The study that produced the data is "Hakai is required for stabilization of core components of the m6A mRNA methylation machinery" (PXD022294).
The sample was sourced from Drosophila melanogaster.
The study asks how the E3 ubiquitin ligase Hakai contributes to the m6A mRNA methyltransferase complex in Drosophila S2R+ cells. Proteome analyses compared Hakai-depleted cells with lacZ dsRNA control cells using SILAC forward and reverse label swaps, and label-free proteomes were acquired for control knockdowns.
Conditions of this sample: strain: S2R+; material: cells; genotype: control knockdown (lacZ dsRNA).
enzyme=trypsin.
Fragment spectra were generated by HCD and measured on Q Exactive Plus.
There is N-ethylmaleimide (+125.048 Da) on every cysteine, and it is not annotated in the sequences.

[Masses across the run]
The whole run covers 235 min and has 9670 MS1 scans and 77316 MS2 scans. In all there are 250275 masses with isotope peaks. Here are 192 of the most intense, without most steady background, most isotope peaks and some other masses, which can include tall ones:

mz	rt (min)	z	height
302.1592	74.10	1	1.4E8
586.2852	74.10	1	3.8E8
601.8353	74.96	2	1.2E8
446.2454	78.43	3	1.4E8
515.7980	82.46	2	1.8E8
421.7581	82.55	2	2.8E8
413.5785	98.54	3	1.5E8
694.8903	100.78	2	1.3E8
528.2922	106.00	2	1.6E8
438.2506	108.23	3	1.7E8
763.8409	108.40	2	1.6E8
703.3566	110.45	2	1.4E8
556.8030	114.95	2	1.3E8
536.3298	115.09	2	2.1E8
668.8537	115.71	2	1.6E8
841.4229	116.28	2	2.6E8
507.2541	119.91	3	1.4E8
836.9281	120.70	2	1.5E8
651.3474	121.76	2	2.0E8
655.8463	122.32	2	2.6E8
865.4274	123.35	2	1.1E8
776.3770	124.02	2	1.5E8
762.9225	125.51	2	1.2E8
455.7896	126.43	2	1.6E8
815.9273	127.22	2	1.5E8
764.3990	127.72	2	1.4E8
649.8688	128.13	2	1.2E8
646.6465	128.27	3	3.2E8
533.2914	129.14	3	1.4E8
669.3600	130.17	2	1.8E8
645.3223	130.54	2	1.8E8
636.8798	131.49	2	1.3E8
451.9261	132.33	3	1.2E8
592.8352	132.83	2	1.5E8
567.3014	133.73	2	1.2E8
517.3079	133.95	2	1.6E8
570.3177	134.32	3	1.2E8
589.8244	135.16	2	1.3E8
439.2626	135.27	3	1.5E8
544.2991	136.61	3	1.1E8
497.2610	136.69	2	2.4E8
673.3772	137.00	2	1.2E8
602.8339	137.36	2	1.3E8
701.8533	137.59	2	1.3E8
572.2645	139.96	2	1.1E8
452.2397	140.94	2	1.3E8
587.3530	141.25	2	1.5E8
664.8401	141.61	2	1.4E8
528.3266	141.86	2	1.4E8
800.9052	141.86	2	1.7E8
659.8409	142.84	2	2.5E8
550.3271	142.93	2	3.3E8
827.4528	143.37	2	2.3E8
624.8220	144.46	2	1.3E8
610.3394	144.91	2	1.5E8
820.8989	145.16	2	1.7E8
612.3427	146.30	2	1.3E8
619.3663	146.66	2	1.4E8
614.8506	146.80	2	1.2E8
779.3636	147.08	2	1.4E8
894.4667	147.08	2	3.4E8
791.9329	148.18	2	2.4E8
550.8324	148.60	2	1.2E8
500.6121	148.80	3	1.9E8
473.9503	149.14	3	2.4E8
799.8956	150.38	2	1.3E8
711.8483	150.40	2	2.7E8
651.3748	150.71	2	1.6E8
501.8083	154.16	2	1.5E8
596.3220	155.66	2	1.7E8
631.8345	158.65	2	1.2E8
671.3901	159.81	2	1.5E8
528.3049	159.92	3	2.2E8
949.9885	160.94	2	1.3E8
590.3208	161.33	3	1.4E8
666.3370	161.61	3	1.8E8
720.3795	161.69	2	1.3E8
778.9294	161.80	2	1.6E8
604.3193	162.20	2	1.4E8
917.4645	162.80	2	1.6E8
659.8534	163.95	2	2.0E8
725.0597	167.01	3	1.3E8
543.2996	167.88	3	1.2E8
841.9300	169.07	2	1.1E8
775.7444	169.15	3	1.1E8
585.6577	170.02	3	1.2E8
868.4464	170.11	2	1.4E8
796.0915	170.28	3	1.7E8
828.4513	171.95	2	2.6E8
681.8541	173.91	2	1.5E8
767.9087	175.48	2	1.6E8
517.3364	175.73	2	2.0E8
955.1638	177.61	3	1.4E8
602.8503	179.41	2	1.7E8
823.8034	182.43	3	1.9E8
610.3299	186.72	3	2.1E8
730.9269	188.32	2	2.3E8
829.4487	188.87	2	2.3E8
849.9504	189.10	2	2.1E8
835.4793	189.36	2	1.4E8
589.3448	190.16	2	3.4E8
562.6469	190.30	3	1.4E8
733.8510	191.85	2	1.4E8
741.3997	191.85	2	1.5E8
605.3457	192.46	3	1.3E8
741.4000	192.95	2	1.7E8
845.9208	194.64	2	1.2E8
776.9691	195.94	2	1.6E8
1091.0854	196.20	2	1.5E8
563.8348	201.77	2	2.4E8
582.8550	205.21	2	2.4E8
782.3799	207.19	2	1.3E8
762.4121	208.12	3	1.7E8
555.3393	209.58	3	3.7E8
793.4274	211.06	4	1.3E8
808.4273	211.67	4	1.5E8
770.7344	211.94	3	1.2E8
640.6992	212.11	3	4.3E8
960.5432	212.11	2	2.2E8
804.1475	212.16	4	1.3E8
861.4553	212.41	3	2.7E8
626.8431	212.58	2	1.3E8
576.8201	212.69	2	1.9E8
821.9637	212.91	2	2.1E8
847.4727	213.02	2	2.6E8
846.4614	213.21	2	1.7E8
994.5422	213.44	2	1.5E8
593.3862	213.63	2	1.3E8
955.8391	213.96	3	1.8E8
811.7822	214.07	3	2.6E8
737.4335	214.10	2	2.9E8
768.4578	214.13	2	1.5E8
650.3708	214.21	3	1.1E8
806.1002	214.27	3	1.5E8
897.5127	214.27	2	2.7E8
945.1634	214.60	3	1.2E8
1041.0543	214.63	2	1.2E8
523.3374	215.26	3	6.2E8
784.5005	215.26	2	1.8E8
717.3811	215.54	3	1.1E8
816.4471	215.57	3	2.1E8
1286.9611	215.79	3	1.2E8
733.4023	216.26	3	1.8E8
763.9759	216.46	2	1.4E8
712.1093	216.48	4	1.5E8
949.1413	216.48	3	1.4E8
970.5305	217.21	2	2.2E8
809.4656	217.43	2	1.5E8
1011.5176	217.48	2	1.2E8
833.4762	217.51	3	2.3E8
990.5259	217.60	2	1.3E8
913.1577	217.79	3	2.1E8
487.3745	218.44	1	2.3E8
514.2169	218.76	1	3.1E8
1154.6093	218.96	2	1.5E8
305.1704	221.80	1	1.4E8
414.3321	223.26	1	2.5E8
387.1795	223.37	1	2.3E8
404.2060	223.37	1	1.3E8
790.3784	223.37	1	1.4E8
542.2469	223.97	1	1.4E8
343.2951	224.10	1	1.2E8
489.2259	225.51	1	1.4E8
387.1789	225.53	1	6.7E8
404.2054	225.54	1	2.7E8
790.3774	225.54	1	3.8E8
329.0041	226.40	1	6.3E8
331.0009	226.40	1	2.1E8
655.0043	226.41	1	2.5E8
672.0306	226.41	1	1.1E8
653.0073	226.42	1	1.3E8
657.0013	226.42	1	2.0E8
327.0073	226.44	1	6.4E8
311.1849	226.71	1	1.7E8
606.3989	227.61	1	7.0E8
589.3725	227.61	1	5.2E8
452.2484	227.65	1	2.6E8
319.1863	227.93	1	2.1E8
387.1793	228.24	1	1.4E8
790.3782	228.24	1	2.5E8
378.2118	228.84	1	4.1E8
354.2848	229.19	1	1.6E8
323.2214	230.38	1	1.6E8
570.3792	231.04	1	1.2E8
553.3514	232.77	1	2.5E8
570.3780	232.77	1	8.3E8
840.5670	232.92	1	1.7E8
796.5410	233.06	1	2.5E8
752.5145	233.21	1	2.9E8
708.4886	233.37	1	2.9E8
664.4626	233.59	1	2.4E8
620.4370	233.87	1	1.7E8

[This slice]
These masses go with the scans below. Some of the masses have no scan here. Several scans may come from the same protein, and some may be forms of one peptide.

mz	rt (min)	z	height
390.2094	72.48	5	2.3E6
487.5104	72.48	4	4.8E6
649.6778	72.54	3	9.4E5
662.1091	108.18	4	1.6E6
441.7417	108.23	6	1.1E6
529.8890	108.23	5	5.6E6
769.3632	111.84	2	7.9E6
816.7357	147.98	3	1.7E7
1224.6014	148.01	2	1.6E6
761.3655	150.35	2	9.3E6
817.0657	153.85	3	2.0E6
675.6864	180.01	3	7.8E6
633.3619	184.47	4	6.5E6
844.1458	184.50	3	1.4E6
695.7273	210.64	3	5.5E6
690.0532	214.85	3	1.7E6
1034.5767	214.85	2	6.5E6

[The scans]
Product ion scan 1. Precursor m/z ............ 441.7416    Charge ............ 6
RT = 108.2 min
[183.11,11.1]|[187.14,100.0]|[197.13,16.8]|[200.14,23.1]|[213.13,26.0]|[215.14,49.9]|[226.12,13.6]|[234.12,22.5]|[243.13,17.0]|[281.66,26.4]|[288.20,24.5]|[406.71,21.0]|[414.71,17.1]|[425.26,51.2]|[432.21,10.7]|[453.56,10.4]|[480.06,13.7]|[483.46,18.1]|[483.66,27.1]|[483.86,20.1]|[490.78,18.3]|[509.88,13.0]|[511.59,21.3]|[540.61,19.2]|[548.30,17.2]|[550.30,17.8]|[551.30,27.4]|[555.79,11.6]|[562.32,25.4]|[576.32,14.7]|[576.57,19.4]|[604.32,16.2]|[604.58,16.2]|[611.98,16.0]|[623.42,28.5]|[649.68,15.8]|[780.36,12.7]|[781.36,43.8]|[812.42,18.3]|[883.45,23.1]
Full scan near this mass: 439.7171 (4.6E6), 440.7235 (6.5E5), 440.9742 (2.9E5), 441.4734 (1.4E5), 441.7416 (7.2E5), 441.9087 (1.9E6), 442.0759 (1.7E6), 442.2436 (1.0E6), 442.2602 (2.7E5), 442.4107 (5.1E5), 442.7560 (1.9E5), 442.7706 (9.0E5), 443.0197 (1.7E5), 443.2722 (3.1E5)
Fragment assignments: 288.20 (y2); 425.26 (y3); 213.13 (y3++); 562.32 (y4); 281.66 (y4++); 812.42 (y6); 406.71 (y6++); 883.45 (y7); 555.79 (y9++); 540.61 (y13+++); 611.98 (y15+++); 649.68 (y16+++); 215.14 (b2); 197.13 (b2-H2O); 187.14 (a2); 243.13 (internal LE)
Candidate peptides:
1. TLELNKLTIKDEHNIASYHHIR (90%)
From: RNA helicase (Mtr4, Q9Y134)

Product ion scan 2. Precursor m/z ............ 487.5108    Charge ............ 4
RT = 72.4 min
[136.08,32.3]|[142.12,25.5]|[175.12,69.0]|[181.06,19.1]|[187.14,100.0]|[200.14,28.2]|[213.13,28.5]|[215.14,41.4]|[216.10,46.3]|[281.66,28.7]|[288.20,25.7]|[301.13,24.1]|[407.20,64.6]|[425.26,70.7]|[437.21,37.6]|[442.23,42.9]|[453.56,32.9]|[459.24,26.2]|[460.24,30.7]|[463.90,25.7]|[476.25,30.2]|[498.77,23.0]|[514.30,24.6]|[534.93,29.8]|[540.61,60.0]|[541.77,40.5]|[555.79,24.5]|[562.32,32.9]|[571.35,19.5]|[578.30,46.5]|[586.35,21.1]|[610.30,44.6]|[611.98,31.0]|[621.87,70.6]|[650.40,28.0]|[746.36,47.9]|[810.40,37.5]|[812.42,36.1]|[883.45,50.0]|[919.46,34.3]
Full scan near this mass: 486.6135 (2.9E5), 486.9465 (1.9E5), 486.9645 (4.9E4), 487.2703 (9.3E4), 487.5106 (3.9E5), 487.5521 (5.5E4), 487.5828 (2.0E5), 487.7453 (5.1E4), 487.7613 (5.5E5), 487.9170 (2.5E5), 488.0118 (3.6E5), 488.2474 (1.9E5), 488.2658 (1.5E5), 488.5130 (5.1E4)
Against scan 1, the neutral mass is about 698.39 Da lighter. Recurring here: that scan's y3++, y4, y4++, y6, y7, y9++, y13+++ and y15+++.
Fragment assignments: 175.12 (y1); 288.20 (y2); 425.26 (y3); 213.13 (y3++); 562.32 (y4); 281.66 (y4++); 812.42 (y6); 883.45 (y7); 442.23 (y7++); 498.77 (y8++); 555.79 (y9++); 746.36 (y12++); 810.40 (y13++); 540.61 (y13+++); 578.30 (y14+++); 611.98 (y15+++); 459.24 (y15++++); 215.14 (b2); 571.35 (b5); 476.25 (b8++); 187.14 (a2); 301.13 (internal YH); 136.08 (immonium Y)
Candidate peptides:
1. LTIKDEHNIASYHHIR (99%)
From: RNA helicase (Mtr4, Q9Y134)

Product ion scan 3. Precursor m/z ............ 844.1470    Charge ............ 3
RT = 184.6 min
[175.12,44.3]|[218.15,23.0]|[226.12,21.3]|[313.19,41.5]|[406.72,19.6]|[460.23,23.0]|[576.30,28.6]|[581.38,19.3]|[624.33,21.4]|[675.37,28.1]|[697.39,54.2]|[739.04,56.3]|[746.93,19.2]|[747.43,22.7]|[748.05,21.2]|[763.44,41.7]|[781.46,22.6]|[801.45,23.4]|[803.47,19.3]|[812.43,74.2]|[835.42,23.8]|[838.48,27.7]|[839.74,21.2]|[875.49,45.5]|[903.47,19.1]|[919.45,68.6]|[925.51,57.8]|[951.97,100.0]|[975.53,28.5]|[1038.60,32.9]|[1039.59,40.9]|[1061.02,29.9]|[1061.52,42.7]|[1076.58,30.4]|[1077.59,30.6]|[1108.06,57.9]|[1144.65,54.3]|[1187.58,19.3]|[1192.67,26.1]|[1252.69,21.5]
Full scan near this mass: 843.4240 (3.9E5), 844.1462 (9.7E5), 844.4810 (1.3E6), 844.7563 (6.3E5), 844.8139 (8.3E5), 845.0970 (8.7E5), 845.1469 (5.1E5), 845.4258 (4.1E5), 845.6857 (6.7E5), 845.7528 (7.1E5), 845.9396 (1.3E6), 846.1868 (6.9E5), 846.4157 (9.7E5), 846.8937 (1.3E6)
Fragment assignments: 218.15 (y2); 576.30 (y6); 675.37 (y7); 812.43 (y8); 406.72 (y8++); 925.51 (y9); 1038.60 (y10); 1252.69 (y12); 875.49 (y17++); 975.53 (y19++); 1039.59 (y20++); 1144.65 (y22++); 801.45 (y23+++); 581.38 (b5); 781.46 (b7); 697.39 (b13++); 746.93 (b14++); 803.47 (b15++); 1192.67 (b23++); 226.12 (b2-NH3); 763.44 (b7-H2O); 1077.59 (b20-NH3++); 838.48 (precursor-NH3+++); 747.43 (b14++ isotope)
Candidate peptides:
1. KNPLKAEPSVTIDVLLHVSEAAAK (99%)
From: RNA helicase (Mtr4, Q9Y134)

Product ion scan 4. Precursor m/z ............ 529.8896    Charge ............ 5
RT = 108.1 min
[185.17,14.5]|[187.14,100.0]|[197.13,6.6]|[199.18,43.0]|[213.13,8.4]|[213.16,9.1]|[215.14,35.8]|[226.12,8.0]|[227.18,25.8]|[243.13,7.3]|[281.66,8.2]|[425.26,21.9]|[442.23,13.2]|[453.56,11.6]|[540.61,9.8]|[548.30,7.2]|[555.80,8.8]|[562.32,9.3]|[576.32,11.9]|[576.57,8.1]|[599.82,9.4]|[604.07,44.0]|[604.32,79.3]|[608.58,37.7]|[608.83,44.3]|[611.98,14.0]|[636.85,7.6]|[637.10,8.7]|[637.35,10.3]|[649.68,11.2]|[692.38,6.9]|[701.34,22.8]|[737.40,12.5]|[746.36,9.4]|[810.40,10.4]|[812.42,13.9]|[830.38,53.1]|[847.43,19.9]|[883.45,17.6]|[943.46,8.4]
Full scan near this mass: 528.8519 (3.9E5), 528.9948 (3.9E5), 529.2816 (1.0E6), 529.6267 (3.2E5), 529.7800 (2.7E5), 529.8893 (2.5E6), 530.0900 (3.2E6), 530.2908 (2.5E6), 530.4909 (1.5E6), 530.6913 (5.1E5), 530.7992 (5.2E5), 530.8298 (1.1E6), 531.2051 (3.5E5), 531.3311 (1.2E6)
Same neutral mass as scan 1, in a different charge state and at about the same time. Recurring here: that scan's y4, y4++, y6, y7, y9++, y13+++, y15+++ and y16+++.
Fragment assignments: 425.26 (y3); 213.13 (y3++); 562.32 (y4); 281.66 (y4++); 812.42 (y6); 883.45 (y7); 442.23 (y7++); 555.80 (y9++); 746.36 (y12++); 810.40 (y13++); 540.61 (y13+++); 611.98 (y15+++); 649.68 (y16+++); 692.38 (y17+++); 215.14 (b2); 197.13 (b2-H2O); 187.14 (a2)
Candidate peptides:
1. TLELNKLTIKDEHNIASYHHIR (99%)
From: RNA helicase (Mtr4, Q9Y134)

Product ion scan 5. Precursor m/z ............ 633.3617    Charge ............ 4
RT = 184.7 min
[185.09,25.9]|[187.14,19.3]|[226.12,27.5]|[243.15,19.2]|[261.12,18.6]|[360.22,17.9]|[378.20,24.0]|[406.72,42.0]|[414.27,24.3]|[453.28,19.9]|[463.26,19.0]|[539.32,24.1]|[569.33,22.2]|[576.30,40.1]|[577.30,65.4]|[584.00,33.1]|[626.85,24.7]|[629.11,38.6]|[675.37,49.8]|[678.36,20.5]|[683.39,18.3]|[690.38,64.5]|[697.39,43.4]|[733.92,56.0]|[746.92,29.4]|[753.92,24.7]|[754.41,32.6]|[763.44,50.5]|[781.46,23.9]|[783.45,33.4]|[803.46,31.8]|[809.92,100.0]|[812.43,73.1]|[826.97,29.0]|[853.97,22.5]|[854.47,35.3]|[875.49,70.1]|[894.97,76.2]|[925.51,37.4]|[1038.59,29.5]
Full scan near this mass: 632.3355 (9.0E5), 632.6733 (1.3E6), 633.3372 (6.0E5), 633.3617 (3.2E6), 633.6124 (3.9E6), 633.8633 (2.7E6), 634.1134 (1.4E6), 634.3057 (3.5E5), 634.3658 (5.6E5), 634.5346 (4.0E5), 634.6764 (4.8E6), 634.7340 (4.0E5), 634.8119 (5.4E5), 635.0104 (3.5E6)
The same neutral mass as scan 3, in a different charge state and at about the same time. Shared peaks include that scan's b15++, y6, y7, y8, y8++, y9, y10 and y17++.
Fragment assignments: 360.22 (y4); 576.30 (y6); 675.37 (y7); 812.43 (y8); 406.72 (y8++); 925.51 (y9); 463.26 (y9++); 1038.59 (y10); 569.33 (y11++); 626.85 (y12++); 683.39 (y13++); 733.92 (y14++); 783.45 (y15++); 826.97 (y16++); 875.49 (y17++); 584.00 (y17+++); 763.44 (y22+++); 243.15 (b2); 453.28 (b4); 781.46 (b7); 697.39 (b13++); 746.92 (b14++); 803.46 (b15++); 226.12 (b2-NH3); 629.11 (precursor-NH3++++); 185.09 (internal PS); 539.32 (internal PLKAE)
Candidate peptides:
1. KNPLKAEPSVTIDVLLHVSEAAAK (99%)
From: RNA helicase (Mtr4, Q9Y134)

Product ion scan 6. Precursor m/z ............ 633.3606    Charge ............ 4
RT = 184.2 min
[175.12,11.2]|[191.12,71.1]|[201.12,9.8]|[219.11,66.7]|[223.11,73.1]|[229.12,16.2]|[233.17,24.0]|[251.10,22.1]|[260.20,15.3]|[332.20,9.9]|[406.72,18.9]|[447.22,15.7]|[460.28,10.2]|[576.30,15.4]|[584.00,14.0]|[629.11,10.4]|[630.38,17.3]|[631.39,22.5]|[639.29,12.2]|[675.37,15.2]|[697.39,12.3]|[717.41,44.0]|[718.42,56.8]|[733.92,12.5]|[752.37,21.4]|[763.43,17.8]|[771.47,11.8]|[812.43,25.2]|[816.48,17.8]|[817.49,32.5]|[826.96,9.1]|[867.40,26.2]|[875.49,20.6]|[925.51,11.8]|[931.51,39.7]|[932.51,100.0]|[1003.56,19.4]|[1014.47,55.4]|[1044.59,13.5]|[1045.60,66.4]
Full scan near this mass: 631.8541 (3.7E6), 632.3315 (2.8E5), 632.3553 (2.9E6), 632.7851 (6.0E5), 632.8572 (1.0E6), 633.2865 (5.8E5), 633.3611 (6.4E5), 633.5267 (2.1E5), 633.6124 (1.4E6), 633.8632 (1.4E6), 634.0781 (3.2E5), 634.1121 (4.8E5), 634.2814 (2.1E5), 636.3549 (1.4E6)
Same precursor as scan 5 and at about the same time. Shared peaks include that scan's y8, y8++, y9, y14++, y16++, y17++, y17+++ and y22+++.
Fragment assignments: 576.30 (y6); 675.37 (y7); 812.43 (y8); 406.72 (y8++); 925.51 (y9); 733.92 (y14++); 826.96 (y16++); 875.49 (y17++); 584.00 (y17+++); 763.43 (y22+++); 697.39 (b13++); 201.12 (y2-NH3); 629.11 (precursor-NH3++++)
Candidate peptides:
1. KNPLKAEPSVTIDVLLHVSEAAAK (90%)
From: RNA helicase (Mtr4, Q9Y134)

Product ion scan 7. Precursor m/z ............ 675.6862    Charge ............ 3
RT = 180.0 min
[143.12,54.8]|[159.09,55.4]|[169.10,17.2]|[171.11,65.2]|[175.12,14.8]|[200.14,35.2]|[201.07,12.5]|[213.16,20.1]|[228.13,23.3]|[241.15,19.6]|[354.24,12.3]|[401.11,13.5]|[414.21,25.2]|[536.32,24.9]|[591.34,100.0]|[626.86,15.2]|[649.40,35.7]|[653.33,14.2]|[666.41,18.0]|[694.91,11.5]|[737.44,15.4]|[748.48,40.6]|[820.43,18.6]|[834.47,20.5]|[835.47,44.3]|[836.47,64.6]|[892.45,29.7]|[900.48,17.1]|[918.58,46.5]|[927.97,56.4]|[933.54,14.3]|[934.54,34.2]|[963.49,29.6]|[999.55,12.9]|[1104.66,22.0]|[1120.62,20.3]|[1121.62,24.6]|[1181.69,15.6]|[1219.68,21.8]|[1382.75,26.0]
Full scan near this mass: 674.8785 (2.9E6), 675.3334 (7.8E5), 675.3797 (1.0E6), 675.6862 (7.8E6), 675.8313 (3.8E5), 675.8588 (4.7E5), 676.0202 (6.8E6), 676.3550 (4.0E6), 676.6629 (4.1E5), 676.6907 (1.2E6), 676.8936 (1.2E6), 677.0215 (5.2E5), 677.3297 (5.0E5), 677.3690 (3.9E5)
Fragment assignments: 536.32 (y4); 649.40 (y5); 748.48 (y6); 918.58 (y8); 1104.66 (y9); 1219.68 (y10); 1382.75 (y11); 820.43 (y13++); 892.45 (y15++); 927.97 (y16++); 963.49 (y17++); 171.11 (b2); 143.12 (a2); 200.14 (internal LN-CO); 213.16 (internal IV); 228.13 (internal LN); 159.09 (immonium W)
Candidate peptides:
1. VAAGSQEYDWGIVLNFKK (99%)
From: RNA helicase (Mtr4, Q9Y134)

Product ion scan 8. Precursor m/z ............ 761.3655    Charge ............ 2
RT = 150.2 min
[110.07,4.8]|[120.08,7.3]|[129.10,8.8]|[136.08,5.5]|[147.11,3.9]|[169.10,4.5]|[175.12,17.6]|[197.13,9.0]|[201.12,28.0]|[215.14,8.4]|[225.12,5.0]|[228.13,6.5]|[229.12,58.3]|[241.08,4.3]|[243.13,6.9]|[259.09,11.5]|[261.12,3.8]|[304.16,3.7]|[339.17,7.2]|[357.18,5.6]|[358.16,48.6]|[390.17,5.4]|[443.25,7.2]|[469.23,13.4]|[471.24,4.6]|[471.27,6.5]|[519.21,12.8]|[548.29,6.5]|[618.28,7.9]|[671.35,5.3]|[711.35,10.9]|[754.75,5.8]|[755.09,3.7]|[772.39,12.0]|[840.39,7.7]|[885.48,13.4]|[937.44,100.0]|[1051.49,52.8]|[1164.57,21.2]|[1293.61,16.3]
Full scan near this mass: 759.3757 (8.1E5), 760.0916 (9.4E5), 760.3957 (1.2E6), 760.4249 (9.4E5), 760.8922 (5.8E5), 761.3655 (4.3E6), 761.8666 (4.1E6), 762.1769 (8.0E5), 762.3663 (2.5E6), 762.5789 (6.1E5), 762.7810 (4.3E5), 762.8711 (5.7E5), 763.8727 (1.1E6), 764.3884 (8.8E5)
Fragment assignments: 175.12 (y1); 304.16 (y2); 548.29 (y4); 711.35 (y5); 840.39 (y6); 937.44 (y7); 469.23 (y7++); 1051.49 (y8); 1164.57 (y9); 1293.61 (y10); 229.12 (b2); 358.16 (b3); 471.24 (b4); 201.12 (a2); 443.25 (a4); 215.14 (internal EI-CO); 225.12 (internal EI-H2O); 228.13 (internal IN); 241.08 (internal EE-H2O); 243.13 (internal EI); 259.09 (internal EE); 339.17 (internal EIN-H2O); 357.18 (internal EIN); 390.17 (internal PEY); 136.08 (immonium Y)
Candidate peptides:
1. VEEINPEYMLER (99%)
From: RNA helicase (Mtr4, Q9Y134)

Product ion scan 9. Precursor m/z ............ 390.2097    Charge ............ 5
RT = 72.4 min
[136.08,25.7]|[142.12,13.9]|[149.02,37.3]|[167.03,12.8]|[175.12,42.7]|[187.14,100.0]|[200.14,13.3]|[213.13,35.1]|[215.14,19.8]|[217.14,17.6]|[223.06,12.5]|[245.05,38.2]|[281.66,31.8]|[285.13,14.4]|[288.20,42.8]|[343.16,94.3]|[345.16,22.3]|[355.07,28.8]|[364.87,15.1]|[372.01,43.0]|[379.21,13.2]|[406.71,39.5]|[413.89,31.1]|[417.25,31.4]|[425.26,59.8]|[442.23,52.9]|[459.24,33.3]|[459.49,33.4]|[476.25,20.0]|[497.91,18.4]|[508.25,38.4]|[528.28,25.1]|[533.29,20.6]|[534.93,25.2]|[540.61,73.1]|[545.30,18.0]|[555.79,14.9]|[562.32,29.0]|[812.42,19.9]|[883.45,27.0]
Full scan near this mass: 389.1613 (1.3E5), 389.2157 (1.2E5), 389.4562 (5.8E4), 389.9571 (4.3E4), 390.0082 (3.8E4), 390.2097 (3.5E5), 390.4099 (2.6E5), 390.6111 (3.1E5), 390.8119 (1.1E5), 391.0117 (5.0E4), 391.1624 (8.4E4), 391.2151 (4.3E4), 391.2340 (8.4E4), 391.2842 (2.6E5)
The same neutral mass as scan 2, in a different charge state and at about the same time. Recurring here: scan 2's y3++, y4, y4++, y6, y7, y7++, y9++ and y13+++.
Fragment assignments: 175.12 (y1); 288.20 (y2); 425.26 (y3); 213.13 (y3++); 562.32 (y4); 281.66 (y4++); 812.42 (y6); 406.71 (y6++); 883.45 (y7); 442.23 (y7++); 555.79 (y9++); 497.91 (y12+++); 540.61 (y13+++); 215.14 (b2); 476.25 (b8++); 379.21 (b10+++); 187.14 (a2); 136.08 (immonium Y)
Candidate peptides:
1. LTIKDEHNIASYHHIR (99%)
From: RNA helicase (Mtr4, Q9Y134)

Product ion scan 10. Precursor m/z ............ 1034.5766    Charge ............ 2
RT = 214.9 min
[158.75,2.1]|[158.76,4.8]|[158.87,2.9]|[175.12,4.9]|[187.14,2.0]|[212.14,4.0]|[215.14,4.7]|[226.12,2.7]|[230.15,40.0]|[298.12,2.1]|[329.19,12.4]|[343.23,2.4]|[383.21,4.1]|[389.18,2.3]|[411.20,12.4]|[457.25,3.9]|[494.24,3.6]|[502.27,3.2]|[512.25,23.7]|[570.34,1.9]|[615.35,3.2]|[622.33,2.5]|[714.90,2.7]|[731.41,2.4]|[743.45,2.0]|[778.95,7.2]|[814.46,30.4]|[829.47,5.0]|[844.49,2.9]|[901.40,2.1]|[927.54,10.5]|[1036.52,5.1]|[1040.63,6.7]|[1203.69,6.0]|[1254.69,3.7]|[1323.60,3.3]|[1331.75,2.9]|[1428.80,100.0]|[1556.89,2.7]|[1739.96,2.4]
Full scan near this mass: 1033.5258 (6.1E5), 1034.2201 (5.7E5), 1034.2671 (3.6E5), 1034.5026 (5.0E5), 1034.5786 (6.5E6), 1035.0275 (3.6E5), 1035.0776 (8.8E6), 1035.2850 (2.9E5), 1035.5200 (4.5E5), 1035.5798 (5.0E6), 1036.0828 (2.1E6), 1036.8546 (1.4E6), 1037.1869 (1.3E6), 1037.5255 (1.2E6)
Fragment assignments: 175.12 (y1); 329.19 (y3); 457.25 (y4); 570.34 (y5); 814.46 (y7); 927.54 (y8); 1040.63 (y9); 1203.69 (y10); 1331.75 (y11); 1428.80 (y12); 714.90 (y12++); 1556.89 (y13); 778.95 (y13++); 829.47 (y14++); 298.12 (b2); 411.20 (b3); 512.25 (b4); 1254.69 (b10); 1739.96 (b14); 494.24 (b4-H2O); 622.33 (b5-H2O); 383.21 (a3); 187.14 (internal IT-CO); 212.14 (internal TK-H2O); 215.14 (internal IT); 226.12 (internal PQ); 230.15 (internal TK); 343.23 (internal ITK); 389.18 (internal PQY); 502.27 (internal PQYL); 615.35 (internal PQYLL)
Candidate peptides:
1. (pyro)-QWITKPQYLLPFLQPGR (99%)
From: RNA helicase (Mtr4, Q9Y134)

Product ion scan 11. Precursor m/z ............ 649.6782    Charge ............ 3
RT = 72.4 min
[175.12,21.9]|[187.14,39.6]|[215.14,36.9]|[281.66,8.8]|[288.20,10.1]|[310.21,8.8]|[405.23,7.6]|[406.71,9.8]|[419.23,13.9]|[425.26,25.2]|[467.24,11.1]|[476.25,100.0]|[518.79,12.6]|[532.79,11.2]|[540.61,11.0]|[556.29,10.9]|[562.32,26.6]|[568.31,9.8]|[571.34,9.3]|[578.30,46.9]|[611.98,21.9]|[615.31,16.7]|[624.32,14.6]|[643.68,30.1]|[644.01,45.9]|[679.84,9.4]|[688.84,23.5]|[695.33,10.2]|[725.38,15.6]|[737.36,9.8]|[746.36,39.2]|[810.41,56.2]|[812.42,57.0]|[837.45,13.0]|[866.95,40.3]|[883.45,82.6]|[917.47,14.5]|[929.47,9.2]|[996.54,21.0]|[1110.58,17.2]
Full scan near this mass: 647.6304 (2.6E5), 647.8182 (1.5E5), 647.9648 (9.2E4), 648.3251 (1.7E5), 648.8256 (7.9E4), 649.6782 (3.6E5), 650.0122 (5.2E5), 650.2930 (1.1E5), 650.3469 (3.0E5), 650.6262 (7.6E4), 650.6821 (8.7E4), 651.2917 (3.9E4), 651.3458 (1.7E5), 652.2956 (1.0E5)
Same neutral mass as scan 9, at another charge and at about the same time. Recurring here: that scan's y2, y3, y4, y4++, y6, y6++, y7 and y13+++.
Fragment assignments: 175.12 (y1); 288.20 (y2); 425.26 (y3); 562.32 (y4); 281.66 (y4++); 725.38 (y5); 812.42 (y6); 406.71 (y6++); 883.45 (y7); 996.54 (y8); 1110.58 (y9); 624.32 (y10++); 688.84 (y11++); 746.36 (y12++); 810.41 (y13++); 540.61 (y13+++); 866.95 (y14++); 578.30 (y14+++); 917.47 (y15++); 611.98 (y15+++); 215.14 (b2); 571.34 (b5); 837.45 (b7); 419.23 (b7++); 476.25 (b8++); 532.79 (b9++); 568.31 (b10++); 679.84 (y11-H2O++); 737.36 (y12-H2O++); 310.21 (b3-H2O); 467.24 (b8-H2O++); 187.14 (a2); 643.68 (precursor-H2O+++); 644.01 (precursor-NH3+++)
Candidate peptides:
1. LTIKDEHNIASYHHIR (99%)
From: RNA helicase (Mtr4, Q9Y134)

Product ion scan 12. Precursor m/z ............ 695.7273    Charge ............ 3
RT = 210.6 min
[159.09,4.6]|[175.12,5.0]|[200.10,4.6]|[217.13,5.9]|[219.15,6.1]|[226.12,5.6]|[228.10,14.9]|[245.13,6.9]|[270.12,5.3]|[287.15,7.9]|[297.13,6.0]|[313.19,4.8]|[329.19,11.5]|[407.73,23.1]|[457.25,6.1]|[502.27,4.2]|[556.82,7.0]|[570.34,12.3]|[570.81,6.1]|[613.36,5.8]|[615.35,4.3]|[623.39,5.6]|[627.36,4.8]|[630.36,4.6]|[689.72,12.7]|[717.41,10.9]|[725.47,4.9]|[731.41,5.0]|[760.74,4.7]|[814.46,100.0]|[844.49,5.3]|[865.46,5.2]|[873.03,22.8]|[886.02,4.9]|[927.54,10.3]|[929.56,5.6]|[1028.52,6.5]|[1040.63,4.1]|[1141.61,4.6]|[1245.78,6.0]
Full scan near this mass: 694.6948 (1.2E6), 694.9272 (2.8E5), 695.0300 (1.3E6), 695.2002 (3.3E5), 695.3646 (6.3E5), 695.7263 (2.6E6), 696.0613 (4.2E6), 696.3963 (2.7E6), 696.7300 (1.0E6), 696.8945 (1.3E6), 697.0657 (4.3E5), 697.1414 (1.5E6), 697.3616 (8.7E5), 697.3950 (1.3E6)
Relative to scan 10, the neutral mass is about 17.02 Da heavier. Recurring here: that scan's y1, y3, y4, y5, y7, y8 and y9.
Fragment assignments: 175.12 (y1); 329.19 (y3); 457.25 (y4); 570.34 (y5); 717.41 (y6); 814.46 (y7); 407.73 (y7++); 927.54 (y8); 1040.63 (y9); 886.02 (y15++); 297.13 (b2-H2O); 865.46 (b7-NH3); 1028.52 (b8-NH3); 1141.61 (b9-NH3); 570.81 (b9-H2O++); 627.36 (b10-H2O++); 287.15 (a2); 689.72 (precursor-H2O+++); 217.13 (internal PF-CO); 226.12 (internal PQ); 245.13 (internal PF); 502.27 (internal PQYL); 615.35 (internal PQYLL); 159.09 (immonium W)
Candidate peptides:
1. QWITKPQYLLPFLQPGR (99%)
From: RNA helicase (Mtr4, Q9Y134)

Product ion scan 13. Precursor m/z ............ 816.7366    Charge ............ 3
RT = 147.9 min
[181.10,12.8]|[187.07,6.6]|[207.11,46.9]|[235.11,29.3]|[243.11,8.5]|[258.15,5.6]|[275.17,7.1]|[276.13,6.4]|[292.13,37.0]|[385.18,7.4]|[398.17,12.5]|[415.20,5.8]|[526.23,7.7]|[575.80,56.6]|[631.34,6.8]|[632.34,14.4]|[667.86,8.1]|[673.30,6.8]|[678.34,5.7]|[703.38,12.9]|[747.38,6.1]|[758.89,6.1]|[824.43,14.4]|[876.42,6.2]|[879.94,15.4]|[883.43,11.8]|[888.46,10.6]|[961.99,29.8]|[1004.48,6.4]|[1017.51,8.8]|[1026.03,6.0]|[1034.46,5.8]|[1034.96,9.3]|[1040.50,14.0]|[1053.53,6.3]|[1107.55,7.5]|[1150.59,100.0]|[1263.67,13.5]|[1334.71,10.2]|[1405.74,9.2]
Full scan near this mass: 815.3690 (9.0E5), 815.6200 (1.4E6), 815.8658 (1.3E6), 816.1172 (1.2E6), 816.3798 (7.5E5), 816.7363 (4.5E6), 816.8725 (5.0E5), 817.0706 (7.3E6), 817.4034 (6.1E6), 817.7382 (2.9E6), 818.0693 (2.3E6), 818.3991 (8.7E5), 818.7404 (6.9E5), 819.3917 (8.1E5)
Fragment assignments: 275.17 (y2); 631.34 (y5); 883.43 (y7); 1053.53 (y9); 1150.59 (y10); 575.80 (y10++); 1263.67 (y11); 632.34 (y11++); 1334.71 (y12); 667.86 (y12++); 1405.74 (y13); 703.38 (y13++); 824.43 (y15++); 888.46 (y16++); 961.99 (y17++); 1107.55 (y19++); 235.11 (b2); 398.17 (b3); 526.23 (b4); 673.30 (b5); 258.15 (y2-NH3); 758.89 (y14-NH3++); 879.94 (y16-NH3++); 1017.51 (y18-NH3++); 207.11 (a2); 243.11 (internal QN); 276.13 (internal QF); 292.13 (internal YQ); 385.18 (internal NQAA)
Candidate peptides:
1. SFYQFQNQAALPGLHDQVEQK (99%)
From: RNA helicase (Mtr4, Q9Y134)

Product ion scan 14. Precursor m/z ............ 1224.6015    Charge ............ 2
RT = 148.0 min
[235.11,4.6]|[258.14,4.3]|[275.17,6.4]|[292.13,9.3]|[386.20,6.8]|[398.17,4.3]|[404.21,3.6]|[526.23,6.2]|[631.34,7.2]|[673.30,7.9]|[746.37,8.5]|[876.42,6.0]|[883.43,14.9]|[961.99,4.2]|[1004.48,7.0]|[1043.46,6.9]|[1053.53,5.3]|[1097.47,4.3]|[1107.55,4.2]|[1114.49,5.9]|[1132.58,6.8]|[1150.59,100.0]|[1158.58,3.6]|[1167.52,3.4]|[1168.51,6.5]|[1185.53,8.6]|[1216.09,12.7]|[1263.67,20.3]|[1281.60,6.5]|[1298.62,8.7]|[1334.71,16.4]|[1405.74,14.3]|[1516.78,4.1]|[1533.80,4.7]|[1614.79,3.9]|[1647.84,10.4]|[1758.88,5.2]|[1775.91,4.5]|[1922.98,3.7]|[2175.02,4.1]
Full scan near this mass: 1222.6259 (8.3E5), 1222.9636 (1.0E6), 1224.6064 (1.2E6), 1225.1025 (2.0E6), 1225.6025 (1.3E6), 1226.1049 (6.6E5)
Same neutral mass as scan 13, in a different charge state and at about the same time. Recurring here: scan 13's y7, y9, y10, y11, y12, y13, y17++ and y19++.
Fragment assignments: 275.17 (y2); 404.21 (y3); 631.34 (y5); 746.37 (y6); 883.43 (y7); 1053.53 (y9); 1150.59 (y10); 1263.67 (y11); 1334.71 (y12); 1405.74 (y13); 1533.80 (y14); 1647.84 (y15); 1775.91 (y16); 1922.98 (y17); 961.99 (y17++); 1107.55 (y19++); 235.11 (b2); 398.17 (b3); 526.23 (b4); 673.30 (b5); 1043.46 (b8); 1114.49 (b9); 1185.53 (b10); 1298.62 (b11); 258.14 (y2-NH3); 386.20 (y3-H2O); 1132.58 (y10-H2O); 1516.78 (y14-NH3); 1758.88 (y16-NH3); 1097.47 (b9-NH3); 1167.52 (b10-H2O); 1168.51 (b10-NH3); 1281.60 (b11-NH3); 1216.09 (precursor-NH3++); 292.13 (internal YQ)
Candidate peptides:
1. SFYQFQNQAALPGLHDQVEQK (99%)
From: RNA helicase (Mtr4, Q9Y134)

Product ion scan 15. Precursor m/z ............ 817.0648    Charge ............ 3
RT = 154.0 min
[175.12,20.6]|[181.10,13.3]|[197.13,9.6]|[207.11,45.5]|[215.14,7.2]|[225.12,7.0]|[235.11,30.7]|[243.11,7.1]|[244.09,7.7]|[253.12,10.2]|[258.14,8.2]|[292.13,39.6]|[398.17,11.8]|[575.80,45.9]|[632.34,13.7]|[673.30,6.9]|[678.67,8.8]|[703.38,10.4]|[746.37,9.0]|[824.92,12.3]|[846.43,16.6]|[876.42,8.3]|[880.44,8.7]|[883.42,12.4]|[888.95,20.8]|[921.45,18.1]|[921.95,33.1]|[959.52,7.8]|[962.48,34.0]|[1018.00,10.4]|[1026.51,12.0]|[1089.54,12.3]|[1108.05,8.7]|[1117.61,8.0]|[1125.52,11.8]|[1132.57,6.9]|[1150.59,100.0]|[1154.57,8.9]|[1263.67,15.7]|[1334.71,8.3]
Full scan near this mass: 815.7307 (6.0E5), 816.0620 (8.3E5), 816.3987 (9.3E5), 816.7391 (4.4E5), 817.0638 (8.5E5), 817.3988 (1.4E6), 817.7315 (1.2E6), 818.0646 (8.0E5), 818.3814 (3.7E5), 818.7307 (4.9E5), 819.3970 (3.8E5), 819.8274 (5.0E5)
Fragment assignments: 746.37 (y6); 883.42 (y7); 1150.59 (y10); 575.80 (y10++); 1263.67 (y11); 632.34 (y11++); 1334.71 (y12); 703.38 (y13++); 824.92 (y15++); 888.95 (y16++); 962.48 (y17++); 1026.51 (y18++); 1108.05 (y19++); 235.11 (b2); 398.17 (b3); 673.30 (b5); 258.14 (y2-NH3); 1132.57 (y10-H2O); 880.44 (y16-NH3++); 1018.00 (y18-NH3++); 207.11 (a2); 244.09 (internal QN(deam)); 292.13 (internal YQ)
Candidate peptides:
1. SFYQFQN(deam)QAALPGLHDQVEQK (50%)
2. SFYQFQNQ(deam)AALPGLHDQVEQK (45%)
The fragments leave the site open.
From: RNA helicase (Mtr4, Q9Y134)

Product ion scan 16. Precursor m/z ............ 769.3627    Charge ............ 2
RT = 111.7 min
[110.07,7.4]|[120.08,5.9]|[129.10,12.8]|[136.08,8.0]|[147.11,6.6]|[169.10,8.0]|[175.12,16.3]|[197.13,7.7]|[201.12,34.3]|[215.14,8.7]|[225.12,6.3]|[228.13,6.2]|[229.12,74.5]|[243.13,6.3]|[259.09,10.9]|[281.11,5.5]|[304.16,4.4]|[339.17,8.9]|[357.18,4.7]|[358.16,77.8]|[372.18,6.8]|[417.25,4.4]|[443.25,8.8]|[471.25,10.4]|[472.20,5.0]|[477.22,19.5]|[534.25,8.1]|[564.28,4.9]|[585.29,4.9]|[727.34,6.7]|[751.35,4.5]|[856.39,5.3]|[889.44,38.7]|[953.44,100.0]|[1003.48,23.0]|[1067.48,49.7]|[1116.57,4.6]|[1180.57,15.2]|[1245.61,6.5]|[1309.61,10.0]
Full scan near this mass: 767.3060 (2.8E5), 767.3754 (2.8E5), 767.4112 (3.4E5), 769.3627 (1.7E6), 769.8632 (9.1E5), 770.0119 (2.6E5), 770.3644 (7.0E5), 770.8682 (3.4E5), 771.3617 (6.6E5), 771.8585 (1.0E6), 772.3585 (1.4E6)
Relative to scan 8, this peptide measures about 15.99 Da heavier. Shared peaks include scan 8's b2, b3, b4, y1 and y2. Shifted by that mass, divided by the ion's charge: scan 8's y4 to 564.28, y5 to 727.34, y6 to 856.39, y7 to 953.44, y7++ to 477.22.
Fragment assignments: 175.12 (y1); 304.16 (y2); 417.25 (y3); 564.28 (y4); 727.34 (y5); 856.39 (y6); 953.44 (y7); 477.22 (y7++); 1067.48 (y8); 534.25 (y8++); 1180.57 (y9); 1309.61 (y10); 229.12 (b2); 358.16 (b3); 471.25 (b4); 585.29 (b5); 889.44 (y7-CH4SO); 1003.48 (y8-CH4SO); 1116.57 (y9-CH4SO); 1245.61 (y10-CH4SO); 201.12 (a2); 443.25 (a4); 215.14 (internal EI-CO); 225.12 (internal EI-H2O); 228.13 (internal IN); 243.13 (internal EI); 259.09 (internal EE); 339.17 (internal EIN-H2O); 357.18 (internal EIN); 372.18 (internal EEI); 136.08 (immonium Y)
Candidate peptides:
1. VEEINPEYM(ox)LER (99%)
From: RNA helicase (Mtr4, Q9Y134)

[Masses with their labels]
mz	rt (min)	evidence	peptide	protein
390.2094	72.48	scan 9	LTIKDEHNIASYHHIR	Mtr4
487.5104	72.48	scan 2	LTIKDEHNIASYHHIR	Mtr4
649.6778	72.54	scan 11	LTIKDEHNIASYHHIR	Mtr4
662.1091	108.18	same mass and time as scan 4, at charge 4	TLELNKLTIKDEHNIASYHHIR	Mtr4
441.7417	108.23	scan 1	TLELNKLTIKDEHNIASYHHIR	Mtr4
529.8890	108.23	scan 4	TLELNKLTIKDEHNIASYHHIR	Mtr4
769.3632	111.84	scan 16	VEEINPEYM(ox)LER	Mtr4
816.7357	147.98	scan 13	SFYQFQNQAALPGLHDQVEQK	Mtr4
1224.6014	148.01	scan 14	SFYQFQNQAALPGLHDQVEQK	Mtr4
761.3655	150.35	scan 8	VEEINPEYMLER	Mtr4
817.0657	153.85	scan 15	SFYQFQN(deam)QAALPGLHDQVEQK (site uncertain)	Mtr4
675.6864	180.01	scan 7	VAAGSQEYDWGIVLNFKK	Mtr4
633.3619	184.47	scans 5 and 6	KNPLKAEPSVTIDVLLHVSEAAAK	Mtr4
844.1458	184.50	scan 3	KNPLKAEPSVTIDVLLHVSEAAAK	Mtr4
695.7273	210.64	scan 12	QWITKPQYLLPFLQPGR	Mtr4
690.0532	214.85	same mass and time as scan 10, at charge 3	(pyro)-QWITKPQYLLPFLQPGR	Mtr4
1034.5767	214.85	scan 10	(pyro)-QWITKPQYLLPFLQPGR	Mtr4

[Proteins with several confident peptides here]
- Scans 1, 2, 3, 4, 5, 6, 7, 8, 9, 10, 11, 12, 13, 14, 15 and 16: 7 peptides of RNA helicase (Mtr4, Q9Y134). These scans cover residues 592-646, 658-674, 678-695 and 701-724 of its 1055 residues.